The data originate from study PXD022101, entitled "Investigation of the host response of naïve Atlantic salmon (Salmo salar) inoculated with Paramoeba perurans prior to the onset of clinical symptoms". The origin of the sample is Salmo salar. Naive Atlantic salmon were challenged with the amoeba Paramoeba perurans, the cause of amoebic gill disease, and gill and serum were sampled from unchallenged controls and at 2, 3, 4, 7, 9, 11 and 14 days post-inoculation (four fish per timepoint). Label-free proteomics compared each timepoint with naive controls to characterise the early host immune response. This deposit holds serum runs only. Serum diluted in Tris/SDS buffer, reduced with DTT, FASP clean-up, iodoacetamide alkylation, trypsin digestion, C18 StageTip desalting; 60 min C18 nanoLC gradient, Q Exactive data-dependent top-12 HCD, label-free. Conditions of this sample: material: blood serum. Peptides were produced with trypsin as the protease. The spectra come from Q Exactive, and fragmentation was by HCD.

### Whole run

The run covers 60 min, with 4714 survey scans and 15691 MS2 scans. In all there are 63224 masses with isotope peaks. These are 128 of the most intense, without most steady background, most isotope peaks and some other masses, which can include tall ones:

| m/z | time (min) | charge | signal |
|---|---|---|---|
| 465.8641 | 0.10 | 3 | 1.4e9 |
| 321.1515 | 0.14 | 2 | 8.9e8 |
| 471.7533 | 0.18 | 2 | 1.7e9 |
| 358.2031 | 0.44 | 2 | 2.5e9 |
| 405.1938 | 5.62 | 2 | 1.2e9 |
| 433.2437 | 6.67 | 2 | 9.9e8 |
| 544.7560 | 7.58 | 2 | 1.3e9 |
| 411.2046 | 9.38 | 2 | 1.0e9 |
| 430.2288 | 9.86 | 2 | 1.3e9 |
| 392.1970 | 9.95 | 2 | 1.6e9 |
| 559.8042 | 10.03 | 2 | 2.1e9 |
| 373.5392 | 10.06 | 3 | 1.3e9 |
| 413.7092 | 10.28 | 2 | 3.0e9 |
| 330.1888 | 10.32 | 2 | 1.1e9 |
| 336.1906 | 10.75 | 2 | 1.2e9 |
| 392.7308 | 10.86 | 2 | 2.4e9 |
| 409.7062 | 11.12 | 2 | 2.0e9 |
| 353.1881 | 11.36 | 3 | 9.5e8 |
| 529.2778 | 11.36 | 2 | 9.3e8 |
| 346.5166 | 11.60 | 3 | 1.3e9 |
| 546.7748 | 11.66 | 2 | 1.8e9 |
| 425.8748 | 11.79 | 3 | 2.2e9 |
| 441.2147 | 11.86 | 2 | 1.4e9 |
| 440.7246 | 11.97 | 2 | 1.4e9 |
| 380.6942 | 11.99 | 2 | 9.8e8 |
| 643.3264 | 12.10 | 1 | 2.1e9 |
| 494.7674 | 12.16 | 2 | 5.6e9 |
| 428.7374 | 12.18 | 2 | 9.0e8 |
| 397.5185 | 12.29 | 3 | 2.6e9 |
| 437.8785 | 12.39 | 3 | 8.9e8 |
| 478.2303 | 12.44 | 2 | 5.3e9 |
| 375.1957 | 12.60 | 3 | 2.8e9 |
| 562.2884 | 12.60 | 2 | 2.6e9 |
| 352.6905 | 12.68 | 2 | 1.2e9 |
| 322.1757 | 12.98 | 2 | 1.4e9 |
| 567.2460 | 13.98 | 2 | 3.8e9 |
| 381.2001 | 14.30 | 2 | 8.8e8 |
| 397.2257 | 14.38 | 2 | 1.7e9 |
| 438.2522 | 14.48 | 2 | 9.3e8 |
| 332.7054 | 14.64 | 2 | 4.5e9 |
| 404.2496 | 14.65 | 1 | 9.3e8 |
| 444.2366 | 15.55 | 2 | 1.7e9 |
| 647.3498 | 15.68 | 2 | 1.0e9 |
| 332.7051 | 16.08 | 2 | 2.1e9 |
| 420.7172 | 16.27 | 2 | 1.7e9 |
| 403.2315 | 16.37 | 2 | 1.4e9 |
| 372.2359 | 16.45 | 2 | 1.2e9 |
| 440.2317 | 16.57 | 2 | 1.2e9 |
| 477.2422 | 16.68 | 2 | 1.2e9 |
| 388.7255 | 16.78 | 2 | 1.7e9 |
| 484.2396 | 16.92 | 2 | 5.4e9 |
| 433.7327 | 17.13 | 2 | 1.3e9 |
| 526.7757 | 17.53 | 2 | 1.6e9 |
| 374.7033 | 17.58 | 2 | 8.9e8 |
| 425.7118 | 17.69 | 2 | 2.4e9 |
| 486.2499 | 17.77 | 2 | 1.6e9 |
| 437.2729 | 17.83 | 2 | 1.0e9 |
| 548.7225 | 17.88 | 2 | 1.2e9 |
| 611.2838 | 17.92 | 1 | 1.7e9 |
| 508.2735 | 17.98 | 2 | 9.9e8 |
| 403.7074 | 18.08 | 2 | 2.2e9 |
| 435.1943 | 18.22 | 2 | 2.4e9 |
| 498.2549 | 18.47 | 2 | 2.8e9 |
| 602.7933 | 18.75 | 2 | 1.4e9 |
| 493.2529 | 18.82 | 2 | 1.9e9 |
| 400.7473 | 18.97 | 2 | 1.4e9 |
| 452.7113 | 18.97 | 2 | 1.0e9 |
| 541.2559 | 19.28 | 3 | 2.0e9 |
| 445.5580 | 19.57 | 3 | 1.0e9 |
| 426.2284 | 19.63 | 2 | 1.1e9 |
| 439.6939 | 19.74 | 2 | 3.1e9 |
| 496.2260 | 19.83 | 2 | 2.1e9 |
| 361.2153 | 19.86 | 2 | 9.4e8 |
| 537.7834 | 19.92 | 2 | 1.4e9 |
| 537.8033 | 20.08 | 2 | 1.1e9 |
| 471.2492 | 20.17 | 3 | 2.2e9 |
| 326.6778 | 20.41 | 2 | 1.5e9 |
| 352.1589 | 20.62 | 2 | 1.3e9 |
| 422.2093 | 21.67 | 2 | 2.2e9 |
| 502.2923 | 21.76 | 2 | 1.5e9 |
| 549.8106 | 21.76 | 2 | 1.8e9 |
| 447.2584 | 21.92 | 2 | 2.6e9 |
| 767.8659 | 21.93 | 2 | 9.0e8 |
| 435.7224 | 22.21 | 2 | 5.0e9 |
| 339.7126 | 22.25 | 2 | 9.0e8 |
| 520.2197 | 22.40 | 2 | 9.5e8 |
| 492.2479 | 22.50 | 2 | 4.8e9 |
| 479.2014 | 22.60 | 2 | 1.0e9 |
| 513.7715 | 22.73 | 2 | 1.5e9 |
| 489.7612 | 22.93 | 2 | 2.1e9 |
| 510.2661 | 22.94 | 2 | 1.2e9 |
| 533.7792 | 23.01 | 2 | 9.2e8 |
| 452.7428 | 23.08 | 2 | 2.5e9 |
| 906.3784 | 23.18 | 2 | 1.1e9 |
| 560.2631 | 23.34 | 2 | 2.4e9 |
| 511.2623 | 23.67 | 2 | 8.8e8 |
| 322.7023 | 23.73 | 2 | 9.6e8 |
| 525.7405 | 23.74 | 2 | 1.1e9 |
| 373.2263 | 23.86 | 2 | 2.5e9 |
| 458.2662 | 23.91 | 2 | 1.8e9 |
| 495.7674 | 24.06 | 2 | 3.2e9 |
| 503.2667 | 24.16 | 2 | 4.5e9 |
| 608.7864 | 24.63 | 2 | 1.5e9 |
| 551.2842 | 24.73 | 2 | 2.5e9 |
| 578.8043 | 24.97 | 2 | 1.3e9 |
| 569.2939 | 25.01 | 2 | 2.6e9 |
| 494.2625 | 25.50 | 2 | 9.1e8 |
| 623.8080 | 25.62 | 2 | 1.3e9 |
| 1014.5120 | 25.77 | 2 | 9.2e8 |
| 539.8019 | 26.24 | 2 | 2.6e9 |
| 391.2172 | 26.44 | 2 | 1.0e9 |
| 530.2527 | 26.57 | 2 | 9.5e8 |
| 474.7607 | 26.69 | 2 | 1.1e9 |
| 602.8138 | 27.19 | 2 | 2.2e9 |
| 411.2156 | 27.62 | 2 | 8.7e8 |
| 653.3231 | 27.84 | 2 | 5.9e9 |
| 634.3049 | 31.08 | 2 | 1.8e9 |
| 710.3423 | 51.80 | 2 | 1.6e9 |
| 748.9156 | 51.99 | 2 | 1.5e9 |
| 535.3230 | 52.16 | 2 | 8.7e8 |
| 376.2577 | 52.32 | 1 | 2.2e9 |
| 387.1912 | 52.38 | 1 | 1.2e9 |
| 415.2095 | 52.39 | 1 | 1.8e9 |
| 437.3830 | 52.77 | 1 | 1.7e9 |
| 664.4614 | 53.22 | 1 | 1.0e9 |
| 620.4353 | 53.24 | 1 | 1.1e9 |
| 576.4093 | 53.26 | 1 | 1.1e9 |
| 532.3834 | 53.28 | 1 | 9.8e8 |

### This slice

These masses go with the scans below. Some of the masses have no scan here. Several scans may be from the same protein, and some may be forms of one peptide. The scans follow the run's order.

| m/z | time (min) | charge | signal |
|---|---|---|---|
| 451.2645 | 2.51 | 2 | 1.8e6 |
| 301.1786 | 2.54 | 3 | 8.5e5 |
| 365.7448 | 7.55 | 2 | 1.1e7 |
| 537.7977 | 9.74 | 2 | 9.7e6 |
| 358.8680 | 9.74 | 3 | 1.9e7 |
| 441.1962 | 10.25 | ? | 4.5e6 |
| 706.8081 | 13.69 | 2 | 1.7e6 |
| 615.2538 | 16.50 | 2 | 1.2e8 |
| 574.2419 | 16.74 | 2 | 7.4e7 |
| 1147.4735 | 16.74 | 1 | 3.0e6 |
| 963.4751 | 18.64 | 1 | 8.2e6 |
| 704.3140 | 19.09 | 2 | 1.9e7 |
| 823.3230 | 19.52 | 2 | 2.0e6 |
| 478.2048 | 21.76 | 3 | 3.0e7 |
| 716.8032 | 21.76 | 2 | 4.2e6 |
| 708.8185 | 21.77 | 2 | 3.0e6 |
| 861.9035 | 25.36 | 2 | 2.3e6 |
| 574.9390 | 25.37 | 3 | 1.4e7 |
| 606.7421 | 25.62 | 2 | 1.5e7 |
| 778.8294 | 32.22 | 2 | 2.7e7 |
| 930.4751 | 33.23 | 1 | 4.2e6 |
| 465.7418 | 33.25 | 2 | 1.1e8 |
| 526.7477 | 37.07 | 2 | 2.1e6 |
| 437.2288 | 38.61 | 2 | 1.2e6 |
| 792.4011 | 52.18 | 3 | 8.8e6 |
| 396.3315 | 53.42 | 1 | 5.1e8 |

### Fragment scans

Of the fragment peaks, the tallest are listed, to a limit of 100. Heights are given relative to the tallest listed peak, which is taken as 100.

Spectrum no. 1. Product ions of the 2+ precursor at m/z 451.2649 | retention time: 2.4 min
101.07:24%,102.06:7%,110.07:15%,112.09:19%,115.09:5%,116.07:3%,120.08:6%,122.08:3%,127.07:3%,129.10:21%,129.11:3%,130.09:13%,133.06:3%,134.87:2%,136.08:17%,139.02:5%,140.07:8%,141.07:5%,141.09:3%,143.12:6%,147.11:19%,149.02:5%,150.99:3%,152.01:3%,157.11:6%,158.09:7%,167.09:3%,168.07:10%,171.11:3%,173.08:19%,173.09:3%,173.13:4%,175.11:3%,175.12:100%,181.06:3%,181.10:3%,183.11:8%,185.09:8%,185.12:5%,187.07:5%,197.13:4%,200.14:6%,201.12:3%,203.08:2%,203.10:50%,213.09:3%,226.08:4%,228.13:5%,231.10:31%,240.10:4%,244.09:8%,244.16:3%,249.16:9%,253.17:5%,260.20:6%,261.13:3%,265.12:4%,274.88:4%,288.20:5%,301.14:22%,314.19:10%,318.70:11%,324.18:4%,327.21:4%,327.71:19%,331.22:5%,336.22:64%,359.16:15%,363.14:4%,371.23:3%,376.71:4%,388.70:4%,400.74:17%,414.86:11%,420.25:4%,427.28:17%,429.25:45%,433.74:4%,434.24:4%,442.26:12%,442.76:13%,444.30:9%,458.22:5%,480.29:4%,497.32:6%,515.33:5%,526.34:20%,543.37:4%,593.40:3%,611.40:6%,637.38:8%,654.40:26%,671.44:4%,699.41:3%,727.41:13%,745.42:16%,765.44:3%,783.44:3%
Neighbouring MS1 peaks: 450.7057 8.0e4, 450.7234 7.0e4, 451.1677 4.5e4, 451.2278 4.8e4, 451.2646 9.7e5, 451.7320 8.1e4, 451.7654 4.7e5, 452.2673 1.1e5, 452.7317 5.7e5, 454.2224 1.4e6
Matches:
1. TEQVLRR 99%
Fragment annotation: 175.12 -> y1, 331.22 -> y2, 444.30 -> y3, 543.37 -> y4, 336.22 -> y5++, 400.74 -> y6++, 231.10 -> b2, 359.16 -> b3, 458.22 -> b4, 727.41 -> b6, 157.11 -> y1-H2O, 158.09 -> y1-NH3, 314.19 -> y2-NH3, 427.28 -> y3-NH3, 526.34 -> y4-NH3, 654.40 -> y5-NH3, 327.71 -> y5-NH3++, 783.44 -> y6-NH3, 213.09 -> b2-H2O, 203.10 -> a2, 699.41 -> a6, 442.26 -> precursor-H2O++, 200.14 -> internal QV-CO, 228.13 -> internal QV, 497.32 -> internal QVLR, 101.07 -> Q immonium, 102.06 -> E immonium, 112.09 -> R-NH3 immonium

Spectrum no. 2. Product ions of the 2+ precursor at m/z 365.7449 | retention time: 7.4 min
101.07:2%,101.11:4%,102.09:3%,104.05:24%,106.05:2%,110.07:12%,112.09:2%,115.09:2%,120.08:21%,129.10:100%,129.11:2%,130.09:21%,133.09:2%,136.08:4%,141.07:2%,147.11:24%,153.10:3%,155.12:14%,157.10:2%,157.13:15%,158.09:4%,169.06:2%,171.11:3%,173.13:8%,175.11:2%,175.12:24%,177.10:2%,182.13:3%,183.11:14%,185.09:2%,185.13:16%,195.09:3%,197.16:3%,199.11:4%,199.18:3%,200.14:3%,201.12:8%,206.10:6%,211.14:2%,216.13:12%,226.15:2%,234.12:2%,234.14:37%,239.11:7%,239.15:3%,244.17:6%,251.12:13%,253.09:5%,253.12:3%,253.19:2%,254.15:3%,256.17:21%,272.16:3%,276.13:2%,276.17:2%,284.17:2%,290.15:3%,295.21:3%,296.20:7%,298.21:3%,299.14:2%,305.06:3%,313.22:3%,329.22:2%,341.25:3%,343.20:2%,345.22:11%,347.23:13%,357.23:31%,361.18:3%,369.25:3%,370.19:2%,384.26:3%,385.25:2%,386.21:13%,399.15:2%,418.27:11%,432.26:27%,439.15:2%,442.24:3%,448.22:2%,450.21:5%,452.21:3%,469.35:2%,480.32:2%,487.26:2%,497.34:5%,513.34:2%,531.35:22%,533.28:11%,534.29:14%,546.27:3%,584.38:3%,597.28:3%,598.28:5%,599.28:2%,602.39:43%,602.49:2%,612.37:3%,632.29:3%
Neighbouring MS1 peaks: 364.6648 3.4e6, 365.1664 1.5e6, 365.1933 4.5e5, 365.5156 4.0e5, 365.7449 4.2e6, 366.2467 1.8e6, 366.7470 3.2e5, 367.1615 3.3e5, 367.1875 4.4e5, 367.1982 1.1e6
Matches:
1. KALALSK 99%
Fragment annotation: 147.11 -> y1, 234.14 -> y2, 347.23 -> y3, 418.27 -> y4, 531.35 -> y5, 602.39 -> y6, 200.14 -> b2, 313.22 -> b3, 384.26 -> b4, 497.34 -> b5, 584.38 -> b6, 129.10 -> y1-H2O, 130.09 -> y1-NH3, 216.13 -> y2-H2O, 329.22 -> y3-H2O, 201.12 -> y4-NH3++, 513.34 -> y5-H2O, 182.13 -> b2-H2O, 183.11 -> b2-NH3, 295.21 -> b3-H2O, 296.20 -> b3-NH3, 480.32 -> b5-NH3, 101.11 -> a1, 469.35 -> a5, 357.23 -> precursor-NH3++, 254.15 -> internal ALS-H2O, 256.17 -> internal ALA, 272.16 -> internal ALS, 298.21 -> internal LAL, 369.25 -> internal ALAL, 385.25 -> internal LALS

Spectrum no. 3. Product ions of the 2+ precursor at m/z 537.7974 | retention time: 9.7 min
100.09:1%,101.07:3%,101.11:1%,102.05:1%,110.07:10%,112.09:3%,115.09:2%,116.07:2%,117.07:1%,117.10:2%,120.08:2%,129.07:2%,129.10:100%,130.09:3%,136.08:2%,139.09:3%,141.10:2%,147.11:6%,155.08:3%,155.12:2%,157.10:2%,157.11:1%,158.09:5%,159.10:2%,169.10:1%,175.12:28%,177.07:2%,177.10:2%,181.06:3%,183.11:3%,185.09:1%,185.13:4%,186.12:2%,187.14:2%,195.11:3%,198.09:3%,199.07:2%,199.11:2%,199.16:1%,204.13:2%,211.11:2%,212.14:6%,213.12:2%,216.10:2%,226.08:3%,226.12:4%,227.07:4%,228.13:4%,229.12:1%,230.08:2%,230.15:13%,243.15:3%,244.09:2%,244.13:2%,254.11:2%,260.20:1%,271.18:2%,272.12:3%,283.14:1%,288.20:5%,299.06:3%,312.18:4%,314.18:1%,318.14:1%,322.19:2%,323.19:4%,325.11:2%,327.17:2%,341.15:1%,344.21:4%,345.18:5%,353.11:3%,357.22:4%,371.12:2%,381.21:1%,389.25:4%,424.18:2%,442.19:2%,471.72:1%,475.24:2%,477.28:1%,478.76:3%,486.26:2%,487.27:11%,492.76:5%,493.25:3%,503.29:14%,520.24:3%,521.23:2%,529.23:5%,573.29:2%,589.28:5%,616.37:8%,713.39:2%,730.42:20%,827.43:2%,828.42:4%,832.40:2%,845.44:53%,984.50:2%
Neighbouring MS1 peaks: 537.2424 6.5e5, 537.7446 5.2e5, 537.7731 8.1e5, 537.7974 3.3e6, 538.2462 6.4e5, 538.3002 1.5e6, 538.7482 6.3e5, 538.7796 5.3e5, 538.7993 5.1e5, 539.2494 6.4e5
Matches:
1. TKDNINTLR 99%
Fragment annotation: 175.12 -> y1, 288.20 -> y2, 389.25 -> y3, 503.29 -> y4, 616.37 -> y5, 730.42 -> y6, 845.44 -> y7, 487.27 -> y8++, 230.15 -> b2, 345.18 -> b3, 157.11 -> y1-H2O, 158.09 -> y1-NH3, 271.18 -> y2-NH3, 486.26 -> y4-NH3, 243.15 -> y4-H2O++, 713.39 -> y6-NH3, 827.43 -> y7-H2O, 828.42 -> y7-NH3, 478.76 -> y8-NH3++, 212.14 -> b2-H2O, 213.12 -> b2-NH3, 327.17 -> b3-H2O, 442.19 -> b4-NH3, 198.09 -> internal NT-H2O, 216.10 -> internal NT, 228.13 -> internal NI, 230.08 -> internal DN, 244.13 -> internal KD, 101.11 -> K immonium, 112.09 -> R-NH3 immonium

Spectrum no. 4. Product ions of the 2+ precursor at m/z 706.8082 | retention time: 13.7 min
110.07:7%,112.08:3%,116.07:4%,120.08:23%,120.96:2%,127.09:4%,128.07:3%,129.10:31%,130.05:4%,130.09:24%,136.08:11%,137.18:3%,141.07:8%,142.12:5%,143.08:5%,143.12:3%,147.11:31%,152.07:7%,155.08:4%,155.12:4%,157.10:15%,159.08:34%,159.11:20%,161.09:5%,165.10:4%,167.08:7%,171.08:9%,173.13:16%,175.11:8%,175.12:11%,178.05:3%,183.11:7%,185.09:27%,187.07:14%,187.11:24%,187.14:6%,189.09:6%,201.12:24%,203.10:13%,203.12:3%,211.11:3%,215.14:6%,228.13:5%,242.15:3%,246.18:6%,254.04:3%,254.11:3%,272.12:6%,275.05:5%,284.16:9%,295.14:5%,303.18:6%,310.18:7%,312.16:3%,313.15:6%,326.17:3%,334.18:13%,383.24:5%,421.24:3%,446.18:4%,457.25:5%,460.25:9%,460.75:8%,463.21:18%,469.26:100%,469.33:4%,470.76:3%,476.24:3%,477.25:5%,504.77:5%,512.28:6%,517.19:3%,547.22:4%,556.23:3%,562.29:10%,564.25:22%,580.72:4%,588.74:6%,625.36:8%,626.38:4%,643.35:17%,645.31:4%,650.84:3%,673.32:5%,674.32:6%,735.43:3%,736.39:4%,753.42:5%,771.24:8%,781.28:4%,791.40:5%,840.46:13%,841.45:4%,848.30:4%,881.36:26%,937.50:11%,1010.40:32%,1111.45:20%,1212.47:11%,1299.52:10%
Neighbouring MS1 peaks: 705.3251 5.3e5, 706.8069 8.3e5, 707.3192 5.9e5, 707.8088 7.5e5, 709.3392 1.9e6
Matches:
1. ISTTEN(-17.03)GYTC(+57.02)QR 70%
2. another sequence or form 30%
Fragment annotation: 175.12 -> y1, 303.18 -> y2, 463.21 -> y3, 564.25 -> y4, 881.36 -> y7, 1010.40 -> y8, 1111.45 -> y9, 556.23 -> y9++, 1299.52 -> y11, 201.12 -> b2, 446.18 -> y3-NH3, 547.22 -> y4-NH3, 183.11 -> b2-H2O, 284.16 -> b3-H2O, 173.13 -> a2, 136.08 -> Y immonium

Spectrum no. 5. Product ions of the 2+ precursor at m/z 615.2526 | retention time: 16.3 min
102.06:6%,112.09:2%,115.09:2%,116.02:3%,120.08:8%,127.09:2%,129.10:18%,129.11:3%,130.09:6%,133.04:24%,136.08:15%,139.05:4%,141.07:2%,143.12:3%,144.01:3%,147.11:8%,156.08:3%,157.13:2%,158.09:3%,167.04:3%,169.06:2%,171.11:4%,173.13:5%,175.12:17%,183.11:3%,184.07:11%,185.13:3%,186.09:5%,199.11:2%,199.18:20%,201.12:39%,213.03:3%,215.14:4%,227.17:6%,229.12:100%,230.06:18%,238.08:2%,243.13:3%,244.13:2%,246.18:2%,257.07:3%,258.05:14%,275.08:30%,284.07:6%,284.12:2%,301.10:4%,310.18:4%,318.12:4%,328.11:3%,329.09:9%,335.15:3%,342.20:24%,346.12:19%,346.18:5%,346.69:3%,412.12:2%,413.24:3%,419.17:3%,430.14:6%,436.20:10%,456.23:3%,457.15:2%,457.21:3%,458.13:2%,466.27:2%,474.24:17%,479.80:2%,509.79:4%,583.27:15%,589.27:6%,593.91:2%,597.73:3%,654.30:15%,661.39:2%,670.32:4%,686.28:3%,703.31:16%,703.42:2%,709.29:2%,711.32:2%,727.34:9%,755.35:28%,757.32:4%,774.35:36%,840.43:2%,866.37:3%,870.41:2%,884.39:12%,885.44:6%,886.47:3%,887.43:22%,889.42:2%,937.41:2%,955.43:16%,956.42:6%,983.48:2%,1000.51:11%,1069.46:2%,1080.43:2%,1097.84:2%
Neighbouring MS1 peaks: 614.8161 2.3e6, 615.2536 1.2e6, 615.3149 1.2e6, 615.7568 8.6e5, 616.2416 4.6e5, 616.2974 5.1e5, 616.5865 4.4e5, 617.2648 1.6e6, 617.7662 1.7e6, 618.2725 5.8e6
Matches:
1. C(+57.02)NAETAFTC(+57.02)R 99%
Fragment annotation: 175.12 -> y1, 335.15 -> y2, 436.20 -> y3, 583.27 -> y4, 654.30 -> y5, 755.35 -> y6, 884.39 -> y7, 955.43 -> y8, 1069.46 -> y9, 275.08 -> b2, 346.12 -> b3, 158.09 -> y1-NH3, 419.17 -> y3-NH3, 866.37 -> y7-H2O, 257.07 -> b2-H2O, 258.05 -> b2-NH3, 328.11 -> b3-H2O, 329.09 -> b3-NH3, 457.15 -> b4-H2O, 458.13 -> b4-NH3, 133.04 -> a1, 318.12 -> a3, 102.06 -> E immonium, 112.09 -> R-NH3 immonium, 120.08 -> F immonium, 129.11 -> R immonium
Probably co-isolated: VEIIANDQGNR, 2+, precursor 614.82. Ions: 229.12 -> b2, 342.20 -> b3, 346.18 -> y3, 474.24 -> y4, 703.31 -> y6, 774.35 -> y7, 887.43 -> y8, 1000.51 -> y9

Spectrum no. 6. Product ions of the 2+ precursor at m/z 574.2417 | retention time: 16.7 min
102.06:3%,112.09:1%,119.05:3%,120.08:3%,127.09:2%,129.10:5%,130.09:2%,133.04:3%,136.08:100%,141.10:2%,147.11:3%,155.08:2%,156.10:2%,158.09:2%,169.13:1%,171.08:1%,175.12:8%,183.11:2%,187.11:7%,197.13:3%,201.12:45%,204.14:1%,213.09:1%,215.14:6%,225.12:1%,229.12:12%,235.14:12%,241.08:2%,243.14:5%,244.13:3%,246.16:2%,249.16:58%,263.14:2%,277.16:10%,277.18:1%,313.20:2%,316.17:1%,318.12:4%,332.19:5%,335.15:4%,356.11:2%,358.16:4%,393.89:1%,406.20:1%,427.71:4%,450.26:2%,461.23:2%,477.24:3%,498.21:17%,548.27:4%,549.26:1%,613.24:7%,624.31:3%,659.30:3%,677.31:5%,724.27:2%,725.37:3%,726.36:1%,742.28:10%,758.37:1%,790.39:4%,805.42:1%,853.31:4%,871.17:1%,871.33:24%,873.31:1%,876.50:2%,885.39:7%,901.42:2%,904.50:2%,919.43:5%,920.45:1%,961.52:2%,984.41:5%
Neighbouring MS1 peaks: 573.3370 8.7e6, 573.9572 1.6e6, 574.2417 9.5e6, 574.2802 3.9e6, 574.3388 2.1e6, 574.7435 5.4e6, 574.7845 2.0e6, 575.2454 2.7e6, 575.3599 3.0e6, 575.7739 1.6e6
Matches:
1. YLEEDYC(+57.02)R 99%
Fragment annotation: 175.12 -> y1, 335.15 -> y2, 498.21 -> y3, 613.24 -> y4, 742.28 -> y5, 871.33 -> y6, 984.41 -> y7, 277.16 -> b2, 406.20 -> b3, 158.09 -> y1-NH3, 318.12 -> y2-NH3, 724.27 -> y5-H2O, 853.31 -> y6-H2O, 249.16 -> a2, 215.14 -> internal LE-CO, 225.12 -> internal LE-H2O, 243.14 -> internal LE, 102.06 -> E immonium, 112.09 -> R-NH3 immonium, 133.04 -> C(cam) immonium, 136.08 -> Y immonium

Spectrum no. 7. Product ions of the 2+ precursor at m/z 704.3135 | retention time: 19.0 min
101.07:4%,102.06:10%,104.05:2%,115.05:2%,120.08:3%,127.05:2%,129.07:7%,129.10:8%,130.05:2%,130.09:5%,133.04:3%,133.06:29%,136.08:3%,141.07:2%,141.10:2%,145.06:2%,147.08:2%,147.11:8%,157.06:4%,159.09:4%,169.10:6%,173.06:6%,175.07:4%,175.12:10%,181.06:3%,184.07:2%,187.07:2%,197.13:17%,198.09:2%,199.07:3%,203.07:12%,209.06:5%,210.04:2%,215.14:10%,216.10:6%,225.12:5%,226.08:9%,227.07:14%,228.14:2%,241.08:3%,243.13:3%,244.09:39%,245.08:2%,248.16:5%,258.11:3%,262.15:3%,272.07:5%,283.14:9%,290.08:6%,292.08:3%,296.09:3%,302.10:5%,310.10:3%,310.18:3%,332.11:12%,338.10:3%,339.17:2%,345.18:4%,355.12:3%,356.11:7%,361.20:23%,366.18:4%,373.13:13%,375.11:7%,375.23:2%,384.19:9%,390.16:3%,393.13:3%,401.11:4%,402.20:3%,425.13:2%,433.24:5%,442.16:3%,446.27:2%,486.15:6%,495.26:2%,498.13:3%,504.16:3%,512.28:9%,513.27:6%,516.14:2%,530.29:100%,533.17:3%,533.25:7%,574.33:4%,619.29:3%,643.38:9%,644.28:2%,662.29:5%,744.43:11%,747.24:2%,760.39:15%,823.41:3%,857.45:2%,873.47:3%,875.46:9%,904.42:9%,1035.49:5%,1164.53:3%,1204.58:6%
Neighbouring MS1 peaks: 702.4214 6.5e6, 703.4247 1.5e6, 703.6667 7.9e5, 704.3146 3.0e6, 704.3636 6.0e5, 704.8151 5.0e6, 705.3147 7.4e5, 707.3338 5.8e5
Matches:
1. DQEC(+57.02)MTIPANTK 99%
Fragment annotation: 147.11 -> y1, 248.16 -> y2, 433.24 -> y4, 530.29 -> y5, 643.38 -> y6, 744.43 -> y7, 875.46 -> y8, 1035.49 -> y9, 1164.53 -> y10, 244.09 -> b2, 373.13 -> b3, 533.17 -> b4, 129.10 -> y1-H2O, 130.09 -> y1-NH3, 345.18 -> y3-NH3, 512.28 -> y5-H2O, 513.27 -> y5-NH3, 857.45 -> y8-H2O, 226.08 -> b2-H2O, 227.07 -> b2-NH3, 355.12 -> b3-H2O, 356.11 -> b3-NH3, 516.14 -> b4-NH3, 747.24 -> b6-H2O, 216.10 -> a2, 141.10 -> internal PA-CO, 169.10 -> internal PA, 197.13 -> internal TI-H2O, 215.14 -> internal TI, 258.11 -> internal QE, 272.07 -> internal EC(+57.02)-H2O, 283.14 -> internal PAN, 290.08 -> internal EC(+57.02), 292.08 -> internal C(+57.02)M, 375.11 -> internal C(+57.02)MT-H2O, 384.19 -> internal PANT, 393.13 -> internal C(+57.02)MT, 101.07 -> Q immonium, 102.06 -> E immonium, 104.05 -> M immonium, 133.04 -> C(cam) immonium

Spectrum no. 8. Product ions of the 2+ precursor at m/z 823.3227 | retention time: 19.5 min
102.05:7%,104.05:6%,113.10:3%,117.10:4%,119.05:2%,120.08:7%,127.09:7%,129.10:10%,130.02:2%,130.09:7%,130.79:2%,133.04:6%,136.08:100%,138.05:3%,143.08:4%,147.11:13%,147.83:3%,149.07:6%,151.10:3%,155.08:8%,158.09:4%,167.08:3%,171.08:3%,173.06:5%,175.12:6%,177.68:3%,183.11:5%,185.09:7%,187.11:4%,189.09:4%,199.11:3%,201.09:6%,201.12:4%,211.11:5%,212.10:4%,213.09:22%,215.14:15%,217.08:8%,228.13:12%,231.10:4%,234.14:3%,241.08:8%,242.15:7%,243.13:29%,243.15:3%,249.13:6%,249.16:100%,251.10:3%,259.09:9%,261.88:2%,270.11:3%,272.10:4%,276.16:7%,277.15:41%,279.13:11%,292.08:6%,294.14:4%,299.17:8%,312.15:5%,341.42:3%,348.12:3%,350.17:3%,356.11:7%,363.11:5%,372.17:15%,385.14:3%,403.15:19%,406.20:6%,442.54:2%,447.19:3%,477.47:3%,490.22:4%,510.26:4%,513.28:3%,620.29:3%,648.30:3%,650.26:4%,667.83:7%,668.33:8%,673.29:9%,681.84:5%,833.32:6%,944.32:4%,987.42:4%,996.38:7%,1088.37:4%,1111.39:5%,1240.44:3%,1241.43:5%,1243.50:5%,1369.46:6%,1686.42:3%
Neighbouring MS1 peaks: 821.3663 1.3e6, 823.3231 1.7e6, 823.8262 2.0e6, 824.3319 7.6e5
Relative to scan 6, this peptide measures about 498.16 Da heavier. Recurring here: that scan's b2 and b3. Moved by the same mass: that scan's y1 to 673.29 (y6 here), y2 to 833.32 (y7 here), y3 to 996.38 (y8 here), y4 to 1111.39 (y9 here), y5 to 1240.44 (y10 here).
Matches:
1. YLEEDYC(+57.02)RNPDGD 99%
Fragment annotation: 403.15 -> y4, 673.29 -> y6, 833.32 -> y7, 996.38 -> y8, 1111.39 -> y9, 1240.44 -> y10, 277.15 -> b2, 406.20 -> b3, 650.26 -> b5, 1243.50 -> b9, 173.06 -> y2-H2O, 385.14 -> y4-H2O, 249.16 -> a2, 185.09 -> internal PD-CO, 212.10 -> internal NP, 213.09 -> internal PD, 215.14 -> internal LE-CO, 231.10 -> internal EE-CO, 241.08 -> internal EE-H2O, 243.13 -> internal LE, 259.09 -> internal EE, 270.11 -> internal PDG, 372.17 -> internal LEE, 102.05 -> E immonium, 133.04 -> C(cam) immonium, 136.08 -> Y immonium

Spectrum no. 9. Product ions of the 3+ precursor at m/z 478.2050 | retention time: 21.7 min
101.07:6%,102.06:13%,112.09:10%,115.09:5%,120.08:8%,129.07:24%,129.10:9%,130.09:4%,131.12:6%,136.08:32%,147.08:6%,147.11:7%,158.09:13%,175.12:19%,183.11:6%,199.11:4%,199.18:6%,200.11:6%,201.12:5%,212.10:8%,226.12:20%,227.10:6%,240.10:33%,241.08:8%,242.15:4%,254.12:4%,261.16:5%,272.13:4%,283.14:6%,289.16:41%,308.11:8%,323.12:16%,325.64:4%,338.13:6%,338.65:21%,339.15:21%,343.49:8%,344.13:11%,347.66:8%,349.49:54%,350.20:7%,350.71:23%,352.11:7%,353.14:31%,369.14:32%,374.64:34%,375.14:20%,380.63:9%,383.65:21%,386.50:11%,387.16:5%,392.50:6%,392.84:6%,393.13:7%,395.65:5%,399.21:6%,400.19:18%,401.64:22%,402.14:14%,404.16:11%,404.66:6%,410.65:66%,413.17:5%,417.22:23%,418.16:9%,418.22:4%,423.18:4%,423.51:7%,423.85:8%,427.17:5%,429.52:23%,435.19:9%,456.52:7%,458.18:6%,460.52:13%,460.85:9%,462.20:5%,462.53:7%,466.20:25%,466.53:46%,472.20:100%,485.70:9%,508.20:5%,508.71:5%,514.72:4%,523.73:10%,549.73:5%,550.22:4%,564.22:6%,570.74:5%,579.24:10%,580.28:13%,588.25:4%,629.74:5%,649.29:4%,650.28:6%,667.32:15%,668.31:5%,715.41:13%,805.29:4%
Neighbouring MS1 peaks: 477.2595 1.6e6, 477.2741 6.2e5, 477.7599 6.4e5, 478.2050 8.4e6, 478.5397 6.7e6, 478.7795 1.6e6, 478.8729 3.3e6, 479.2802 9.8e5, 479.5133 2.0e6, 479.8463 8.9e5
Matches:
1. EQELIDSYQGGR and a calcium ion in place of two protons (+37.947 Da), position not fixed by the fragments 90%
Fragment annotation: 175.12 -> y1, 289.16 -> y3, 417.22 -> y4, 580.28 -> y5, 667.32 -> y6, 410.65 -> y7++, 523.73 -> y9++, 349.49 -> y9+++, 588.25 -> y10++, 392.50 -> y10+++, 435.19 -> y11+++, 158.09 -> y1-NH3, 272.13 -> y3-NH3, 399.21 -> y4-H2O, 400.19 -> y4-NH3, 650.28 -> y6-NH3, 325.64 -> y6-NH3++, 401.64 -> y7-H2O++, 402.14 -> y7-NH3++, 458.18 -> y8-H2O++, 514.72 -> y9-H2O++, 579.24 -> y10-H2O++, 240.10 -> b2-H2O, 241.08 -> b2-NH3, 369.14 -> b3-H2O, 102.06 -> a1, 472.20 -> precursor-H2O+++, 101.07 -> Q immonium, 112.09 -> R-NH3 immonium, 136.08 -> Y immonium, 392.84 -> y10+++ isotope

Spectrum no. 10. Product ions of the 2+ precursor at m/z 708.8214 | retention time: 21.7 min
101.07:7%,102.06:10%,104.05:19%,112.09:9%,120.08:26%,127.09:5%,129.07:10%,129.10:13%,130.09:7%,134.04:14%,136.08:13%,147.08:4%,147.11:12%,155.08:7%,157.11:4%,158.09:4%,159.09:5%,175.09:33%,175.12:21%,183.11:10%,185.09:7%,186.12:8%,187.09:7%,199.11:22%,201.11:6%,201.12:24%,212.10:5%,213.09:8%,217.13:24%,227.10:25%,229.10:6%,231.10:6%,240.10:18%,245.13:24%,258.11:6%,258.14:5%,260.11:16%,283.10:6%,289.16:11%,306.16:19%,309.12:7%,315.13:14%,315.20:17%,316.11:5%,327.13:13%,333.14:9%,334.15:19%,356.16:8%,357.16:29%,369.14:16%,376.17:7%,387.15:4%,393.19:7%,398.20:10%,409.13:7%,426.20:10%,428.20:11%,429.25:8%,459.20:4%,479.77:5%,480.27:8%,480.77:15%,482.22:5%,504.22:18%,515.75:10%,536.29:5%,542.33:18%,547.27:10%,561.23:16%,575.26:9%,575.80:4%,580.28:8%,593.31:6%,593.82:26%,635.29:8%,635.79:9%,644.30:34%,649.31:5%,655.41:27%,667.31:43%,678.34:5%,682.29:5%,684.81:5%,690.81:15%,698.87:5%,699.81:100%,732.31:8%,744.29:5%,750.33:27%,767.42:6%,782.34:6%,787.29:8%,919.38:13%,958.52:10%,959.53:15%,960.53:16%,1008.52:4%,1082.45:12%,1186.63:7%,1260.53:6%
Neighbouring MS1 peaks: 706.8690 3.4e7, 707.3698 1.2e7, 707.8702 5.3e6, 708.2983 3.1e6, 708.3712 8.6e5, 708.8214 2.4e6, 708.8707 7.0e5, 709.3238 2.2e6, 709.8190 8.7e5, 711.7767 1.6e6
Matches: not identified

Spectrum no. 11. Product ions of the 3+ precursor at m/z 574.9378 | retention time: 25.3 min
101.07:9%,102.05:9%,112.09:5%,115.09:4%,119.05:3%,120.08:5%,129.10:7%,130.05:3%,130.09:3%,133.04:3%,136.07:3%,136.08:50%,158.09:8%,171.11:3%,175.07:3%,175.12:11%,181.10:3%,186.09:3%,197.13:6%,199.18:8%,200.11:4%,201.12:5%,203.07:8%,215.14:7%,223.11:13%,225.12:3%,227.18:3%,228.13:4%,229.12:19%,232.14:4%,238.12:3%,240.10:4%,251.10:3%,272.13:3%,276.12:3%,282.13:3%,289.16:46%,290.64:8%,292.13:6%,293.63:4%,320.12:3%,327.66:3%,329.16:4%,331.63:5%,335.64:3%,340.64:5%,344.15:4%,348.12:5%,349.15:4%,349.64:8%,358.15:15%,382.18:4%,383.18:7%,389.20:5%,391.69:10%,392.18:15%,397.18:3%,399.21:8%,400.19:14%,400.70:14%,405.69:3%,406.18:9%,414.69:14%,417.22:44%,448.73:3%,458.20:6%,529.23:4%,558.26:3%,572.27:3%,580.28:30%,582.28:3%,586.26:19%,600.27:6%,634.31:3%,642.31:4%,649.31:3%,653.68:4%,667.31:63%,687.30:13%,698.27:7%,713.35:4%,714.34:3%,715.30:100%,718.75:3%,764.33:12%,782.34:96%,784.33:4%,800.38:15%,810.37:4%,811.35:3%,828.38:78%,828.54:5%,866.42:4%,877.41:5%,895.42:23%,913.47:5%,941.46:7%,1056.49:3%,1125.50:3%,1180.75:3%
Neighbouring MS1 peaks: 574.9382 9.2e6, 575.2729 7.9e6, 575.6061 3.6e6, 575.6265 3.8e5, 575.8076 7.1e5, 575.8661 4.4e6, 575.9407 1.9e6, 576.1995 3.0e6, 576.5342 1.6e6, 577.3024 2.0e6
Relative to scan 9, the neutral mass is about 290.20 Da heavier. Recurring here: scan 9's y1, y3, y4, y5 and y6.
Matches:
1. DGREQELIDSYQGGR 99%
Fragment annotation: 175.12 -> y1, 232.14 -> y2, 289.16 -> y3, 417.22 -> y4, 580.28 -> y5, 290.64 -> y5++, 667.31 -> y6, 782.34 -> y7, 895.42 -> y8, 329.16 -> b3, 458.20 -> b4, 586.26 -> b5, 293.63 -> b5++, 715.30 -> b6, 358.15 -> b6++, 828.38 -> b7, 414.69 -> b7++, 941.46 -> b8, 1056.49 -> b9, 158.09 -> y1-NH3, 272.13 -> y3-NH3, 399.21 -> y4-H2O, 400.19 -> y4-NH3, 282.13 -> y5-NH3++, 764.33 -> y7-H2O, 877.41 -> y8-H2O, 698.27 -> b6-NH3, 349.15 -> b6-H2O++, 349.64 -> b6-NH3++, 810.37 -> b7-H2O, 811.35 -> b7-NH3, 405.69 -> b7-H2O++, 406.18 -> b7-NH3++, 1125.50 -> b10-H2O, 558.26 -> a5, 687.30 -> a6, 800.38 -> a7, 913.47 -> a8, 175.07 -> internal DS-CO, 186.09 -> internal QG, 199.18 -> internal LI-CO, 201.12 -> internal ID-CO, 203.07 -> internal DS, 223.11 -> internal SY-CO, 227.18 -> internal LI, 229.12 -> internal ID, 251.10 -> internal SY, 292.13 -> internal YQ, 101.07 -> Q immonium, 102.05 -> E immonium, 112.09 -> R-NH3 immonium, 136.08 -> Y immonium

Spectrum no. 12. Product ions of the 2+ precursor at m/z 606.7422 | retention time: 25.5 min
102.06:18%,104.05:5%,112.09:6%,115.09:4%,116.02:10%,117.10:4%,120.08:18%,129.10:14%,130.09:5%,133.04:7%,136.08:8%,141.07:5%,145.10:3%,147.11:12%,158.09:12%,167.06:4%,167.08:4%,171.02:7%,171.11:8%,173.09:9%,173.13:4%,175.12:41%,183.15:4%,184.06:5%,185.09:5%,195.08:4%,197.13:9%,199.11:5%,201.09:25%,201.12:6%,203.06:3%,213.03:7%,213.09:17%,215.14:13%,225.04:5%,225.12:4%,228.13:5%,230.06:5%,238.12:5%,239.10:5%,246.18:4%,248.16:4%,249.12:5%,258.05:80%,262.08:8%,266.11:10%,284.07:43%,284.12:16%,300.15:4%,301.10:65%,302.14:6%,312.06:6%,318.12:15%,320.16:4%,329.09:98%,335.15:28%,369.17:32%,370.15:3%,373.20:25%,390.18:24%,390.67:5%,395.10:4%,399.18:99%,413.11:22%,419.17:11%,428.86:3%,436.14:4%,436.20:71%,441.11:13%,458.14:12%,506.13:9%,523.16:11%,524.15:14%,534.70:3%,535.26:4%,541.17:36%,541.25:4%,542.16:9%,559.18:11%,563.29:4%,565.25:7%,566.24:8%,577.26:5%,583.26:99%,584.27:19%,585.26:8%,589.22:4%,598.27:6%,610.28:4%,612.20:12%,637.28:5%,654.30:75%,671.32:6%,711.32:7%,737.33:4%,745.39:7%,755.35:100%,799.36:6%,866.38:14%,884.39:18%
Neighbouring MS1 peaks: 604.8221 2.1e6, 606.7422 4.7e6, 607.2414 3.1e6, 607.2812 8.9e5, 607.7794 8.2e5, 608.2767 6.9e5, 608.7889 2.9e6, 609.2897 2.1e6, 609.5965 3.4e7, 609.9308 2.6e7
Relative to scan 5, the neutral mass is about 17.02 Da lighter. Recurring here: that scan's y1, y2, y3, y4, y5, y6 and y7. Moved by the same mass: that scan's b2 to 258.05, b3 to 329.09.
Matches:
1. C(+57.02)N(-17.03)AETAFTC(+57.02)R 75%
2. another sequence or form 25%
Fragment annotation: 175.12 -> y1, 335.15 -> y2, 436.20 -> y3, 583.26 -> y4, 654.30 -> y5, 755.35 -> y6, 884.39 -> y7, 258.05 -> b2, 329.09 -> b3, 458.14 -> b4, 559.18 -> b5, 158.09 -> y1-NH3, 318.12 -> y2-NH3, 419.17 -> y3-NH3, 565.25 -> y4-H2O, 566.24 -> y4-NH3, 637.28 -> y5-NH3, 866.38 -> y7-H2O, 312.06 -> b3-NH3, 441.11 -> b4-NH3, 541.17 -> b5-H2O, 612.20 -> b6-H2O, 133.04 -> a1, 230.06 -> a2, 301.10 -> a3, 145.10 -> internal TA-CO, 173.09 -> internal TA, 201.09 -> internal AE, 249.12 -> internal FT, 262.08 -> internal TC(+57.02), 284.12 -> internal AET-H2O, 302.14 -> internal AET, 320.16 -> internal TAF, 102.06 -> E immonium, 112.09 -> R-NH3 immonium, 120.08 -> F immonium

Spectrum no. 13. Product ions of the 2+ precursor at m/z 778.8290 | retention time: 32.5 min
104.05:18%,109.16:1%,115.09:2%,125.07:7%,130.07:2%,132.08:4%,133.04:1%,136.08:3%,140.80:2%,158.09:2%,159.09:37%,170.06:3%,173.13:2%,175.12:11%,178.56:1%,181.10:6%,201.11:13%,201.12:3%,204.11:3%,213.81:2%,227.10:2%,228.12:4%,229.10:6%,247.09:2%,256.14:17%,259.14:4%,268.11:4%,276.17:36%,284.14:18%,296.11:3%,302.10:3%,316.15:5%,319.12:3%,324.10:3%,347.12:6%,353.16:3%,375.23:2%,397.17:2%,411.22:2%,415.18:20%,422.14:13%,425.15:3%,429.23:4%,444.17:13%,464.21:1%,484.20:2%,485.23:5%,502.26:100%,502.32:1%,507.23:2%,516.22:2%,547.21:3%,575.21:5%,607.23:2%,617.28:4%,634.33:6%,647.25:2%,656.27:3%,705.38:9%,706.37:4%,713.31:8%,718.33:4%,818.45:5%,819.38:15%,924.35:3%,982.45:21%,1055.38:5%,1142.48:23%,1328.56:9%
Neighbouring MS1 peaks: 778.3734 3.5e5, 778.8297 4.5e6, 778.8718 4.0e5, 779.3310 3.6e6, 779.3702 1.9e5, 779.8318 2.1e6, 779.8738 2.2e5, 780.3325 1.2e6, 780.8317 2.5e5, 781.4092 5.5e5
Matches:
1. MPWC(+57.02)YTTDPETR 99%
Fragment annotation: 175.12 -> y1, 276.17 -> y2, 502.26 -> y4, 617.28 -> y5, 718.33 -> y6, 819.38 -> y7, 982.45 -> y8, 1142.48 -> y9, 1328.56 -> y10, 713.31 -> y11++, 229.10 -> b2, 415.18 -> b3, 575.21 -> b4, 1055.38 -> b8, 158.09 -> y1-NH3, 259.14 -> y2-NH3, 485.23 -> y4-NH3, 656.27 -> y10-NH3++, 397.17 -> b3-H2O, 201.11 -> a2, 547.21 -> a4, 227.10 -> internal PE, 256.14 -> internal PW-CO, 284.14 -> internal PW, 296.11 -> internal C(+57.02)Y-CO, 319.12 -> internal WC(+57.02)-CO, 324.10 -> internal C(+57.02)Y, 347.12 -> internal WC(+57.02), 425.15 -> internal C(+57.02)YT, 444.17 -> internal PWC(+57.02), 607.23 -> internal PWC(+57.02)Y, 104.05 -> M immonium, 133.04 -> C(cam) immonium, 136.08 -> Y immonium, 159.09 -> W immonium

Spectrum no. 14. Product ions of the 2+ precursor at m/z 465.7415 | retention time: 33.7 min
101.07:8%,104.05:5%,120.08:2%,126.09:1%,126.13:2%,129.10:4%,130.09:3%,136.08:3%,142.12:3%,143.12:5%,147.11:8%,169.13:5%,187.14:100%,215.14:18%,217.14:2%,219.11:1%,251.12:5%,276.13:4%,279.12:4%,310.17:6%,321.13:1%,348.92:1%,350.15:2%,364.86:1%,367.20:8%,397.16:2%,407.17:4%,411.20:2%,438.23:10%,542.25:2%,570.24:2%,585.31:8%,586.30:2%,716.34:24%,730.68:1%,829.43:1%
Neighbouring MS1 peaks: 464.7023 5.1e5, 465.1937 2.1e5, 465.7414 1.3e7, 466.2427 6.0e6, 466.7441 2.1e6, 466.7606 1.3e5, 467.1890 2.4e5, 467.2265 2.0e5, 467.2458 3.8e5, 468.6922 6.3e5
Matches:
1. TLMFAGYK 99%
Fragment annotation: 147.11 -> y1, 310.17 -> y2, 367.20 -> y3, 438.23 -> y4, 585.31 -> y5, 716.34 -> y6, 829.43 -> y7, 215.14 -> b2, 129.10 -> y1-H2O, 130.09 -> y1-NH3, 187.14 -> a2, 219.11 -> internal FA, 251.12 -> internal MF-CO, 276.13 -> internal FAG, 279.12 -> internal MF, 350.15 -> internal MFA, 407.17 -> internal MFAG, 104.05 -> M immonium, 120.08 -> F immonium, 136.08 -> Y immonium

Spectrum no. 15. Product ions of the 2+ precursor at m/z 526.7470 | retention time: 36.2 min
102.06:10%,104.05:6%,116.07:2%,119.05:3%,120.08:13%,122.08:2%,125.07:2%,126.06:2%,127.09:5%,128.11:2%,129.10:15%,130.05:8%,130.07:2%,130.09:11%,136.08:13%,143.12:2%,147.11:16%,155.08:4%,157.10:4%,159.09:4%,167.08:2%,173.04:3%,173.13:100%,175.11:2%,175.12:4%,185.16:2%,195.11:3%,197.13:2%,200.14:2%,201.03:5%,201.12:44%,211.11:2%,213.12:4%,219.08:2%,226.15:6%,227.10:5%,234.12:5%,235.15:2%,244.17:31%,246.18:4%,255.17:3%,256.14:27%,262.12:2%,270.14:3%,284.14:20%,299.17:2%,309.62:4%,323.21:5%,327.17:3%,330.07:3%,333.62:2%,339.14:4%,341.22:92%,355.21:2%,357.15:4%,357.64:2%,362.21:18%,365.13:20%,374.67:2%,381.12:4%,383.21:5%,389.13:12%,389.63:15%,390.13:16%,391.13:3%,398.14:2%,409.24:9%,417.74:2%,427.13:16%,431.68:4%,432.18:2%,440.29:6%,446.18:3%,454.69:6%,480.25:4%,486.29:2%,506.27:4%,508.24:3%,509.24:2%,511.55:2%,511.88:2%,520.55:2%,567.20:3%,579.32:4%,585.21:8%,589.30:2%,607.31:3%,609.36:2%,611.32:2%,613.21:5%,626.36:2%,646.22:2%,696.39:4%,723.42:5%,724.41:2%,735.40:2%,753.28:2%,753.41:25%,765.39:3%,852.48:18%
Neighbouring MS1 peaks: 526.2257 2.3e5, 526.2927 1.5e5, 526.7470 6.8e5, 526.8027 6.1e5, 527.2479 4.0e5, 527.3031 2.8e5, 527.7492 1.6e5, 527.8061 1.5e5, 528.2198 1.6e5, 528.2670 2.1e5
Matches:
1. C(+39.99)GEPWVPPK 75%
2. another sequence or form 25%
Fragment annotation: 147.11 -> y1, 244.17 -> y2, 341.22 -> y3, 440.29 -> y4, 626.36 -> y5, 723.42 -> y6, 362.21 -> y6++, 201.03 -> b2, 330.07 -> b3, 427.13 -> b4, 613.21 -> b5, 129.10 -> y1-H2O, 130.09 -> y1-NH3, 226.15 -> y2-H2O, 323.21 -> y3-H2O, 173.04 -> a2, 585.21 -> a5, 383.21 -> internal PWV, 102.06 -> E immonium, 159.09 -> W immonium

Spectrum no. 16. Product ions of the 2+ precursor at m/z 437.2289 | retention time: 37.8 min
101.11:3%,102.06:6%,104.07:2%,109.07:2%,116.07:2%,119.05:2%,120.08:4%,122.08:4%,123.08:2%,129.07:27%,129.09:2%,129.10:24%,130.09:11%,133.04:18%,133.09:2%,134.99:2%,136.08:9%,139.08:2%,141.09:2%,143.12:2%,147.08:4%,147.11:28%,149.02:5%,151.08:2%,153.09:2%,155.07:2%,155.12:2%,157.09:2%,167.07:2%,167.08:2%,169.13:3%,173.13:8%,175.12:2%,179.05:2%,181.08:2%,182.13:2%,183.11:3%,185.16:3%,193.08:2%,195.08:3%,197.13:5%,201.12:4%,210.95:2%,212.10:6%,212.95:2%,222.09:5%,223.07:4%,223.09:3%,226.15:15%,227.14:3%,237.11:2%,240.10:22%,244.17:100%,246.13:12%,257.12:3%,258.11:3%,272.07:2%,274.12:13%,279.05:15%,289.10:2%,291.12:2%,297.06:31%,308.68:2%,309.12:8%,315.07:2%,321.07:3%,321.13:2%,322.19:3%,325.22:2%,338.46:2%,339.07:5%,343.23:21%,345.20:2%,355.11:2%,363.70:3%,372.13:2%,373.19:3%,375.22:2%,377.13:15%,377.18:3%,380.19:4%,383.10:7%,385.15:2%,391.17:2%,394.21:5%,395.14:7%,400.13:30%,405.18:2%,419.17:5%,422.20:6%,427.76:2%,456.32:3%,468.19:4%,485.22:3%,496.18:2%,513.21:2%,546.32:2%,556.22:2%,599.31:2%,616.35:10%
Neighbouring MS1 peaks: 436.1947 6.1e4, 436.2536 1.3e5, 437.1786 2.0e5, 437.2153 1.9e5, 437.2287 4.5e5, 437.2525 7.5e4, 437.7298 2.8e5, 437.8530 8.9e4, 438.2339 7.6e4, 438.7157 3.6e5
Matches:
1. EQC(+57.02)IVPK 98%
Fragment annotation: 147.11 -> y1, 244.17 -> y2, 343.23 -> y3, 456.32 -> y4, 616.35 -> y5, 308.68 -> y5++, 258.11 -> b2, 129.10 -> y1-H2O, 130.09 -> y1-NH3, 226.15 -> y2-H2O, 227.14 -> y2-NH3, 325.22 -> y3-H2O, 240.10 -> b2-H2O, 400.13 -> b3-H2O, 513.21 -> b4-H2O, 102.06 -> a1, 373.19 -> internal C(+57.02)IV, 101.11 -> K immonium, 133.04 -> C(cam) immonium

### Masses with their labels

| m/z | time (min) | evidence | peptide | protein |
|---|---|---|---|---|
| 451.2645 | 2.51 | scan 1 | TEQVLRR | plg |
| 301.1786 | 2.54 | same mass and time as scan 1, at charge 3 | TEQVLRR | plg |
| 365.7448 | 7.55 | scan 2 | KALALSK | Prothrombin (A0A1S3KUC3) |
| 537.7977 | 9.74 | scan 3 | TKDNINTLR | a variant or close relative of Prothrombin (A0A1S3KUC3) |
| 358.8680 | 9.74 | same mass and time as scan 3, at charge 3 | TKDNINTLR | a variant or close relative of Prothrombin (A0A1S3KUC3) |
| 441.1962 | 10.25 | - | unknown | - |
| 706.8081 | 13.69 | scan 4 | ISTTEN(-17.03)GYTC(+57.02)QR (uncertain) | plg, if the peptide is right |
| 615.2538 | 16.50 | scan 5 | C(+57.02)NAETAFTC(+57.02)R | plg |
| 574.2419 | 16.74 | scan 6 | YLEEDYC(+57.02)R | plg |
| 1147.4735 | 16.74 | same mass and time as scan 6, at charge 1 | YLEEDYC(+57.02)R | plg |
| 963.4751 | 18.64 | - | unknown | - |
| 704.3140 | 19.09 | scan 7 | DQEC(+57.02)MTIPANTK | plg |
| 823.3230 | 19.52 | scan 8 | YLEEDYC(+57.02)RNPDGD | plg |
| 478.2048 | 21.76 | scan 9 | EQELIDSYQGGR, carrying a calcium ion in place of two protons (+37.947 Da) at an undetermined site | Prothrombin (A0A1S3KUC3) |
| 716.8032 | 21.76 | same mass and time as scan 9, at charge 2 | EQELIDSYQGGR and a calcium ion in place of two protons (+37.947 Da), position not fixed by the fragments | Prothrombin (A0A1S3KUC3) |
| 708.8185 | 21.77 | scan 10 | unknown | - |
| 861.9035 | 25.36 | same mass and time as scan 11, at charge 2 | DGREQELIDSYQGGR | Prothrombin (A0A1S3KUC3) |
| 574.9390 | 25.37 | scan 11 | DGREQELIDSYQGGR | Prothrombin (A0A1S3KUC3) |
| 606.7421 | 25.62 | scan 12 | C(+57.02)N(-17.03)AETAFTC(+57.02)R (uncertain) | plg, if the peptide is right |
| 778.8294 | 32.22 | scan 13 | MPWC(+57.02)YTTDPETR | plg |
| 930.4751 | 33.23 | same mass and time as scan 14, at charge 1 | TLMFAGYK | Prothrombin (A0A1S3KUC3) |
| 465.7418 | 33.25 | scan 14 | TLMFAGYK | Prothrombin (A0A1S3KUC3) |
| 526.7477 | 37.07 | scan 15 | C(+39.99)GEPWVPPK (uncertain) | Prothrombin (A0A1S3KUC3), if the peptide is right |
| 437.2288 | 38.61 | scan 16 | EQC(+57.02)IVPK | Prothrombin (A0A1S3KUC3) |
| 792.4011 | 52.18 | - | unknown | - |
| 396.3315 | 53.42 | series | probably an ethoxylated polymer, in a series with steps of C2H4O | - |

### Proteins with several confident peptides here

- Scans 1, 5, 6, 7, 8 and 13: 6 peptides of Plasminogen (plg, A0A1S3S8H0). These scans cover residues 52-61, 69-87, 227-239 and 331-342 of its 805 residues. Scans 4 and 12 may belong here too.
- Scans 2, 3, 9, 11, 14 and 16: 6 peptides of Prothrombin (LOC106561958, A0A1S3KUC3) or of its close relatives. Scan 15 may belong here too.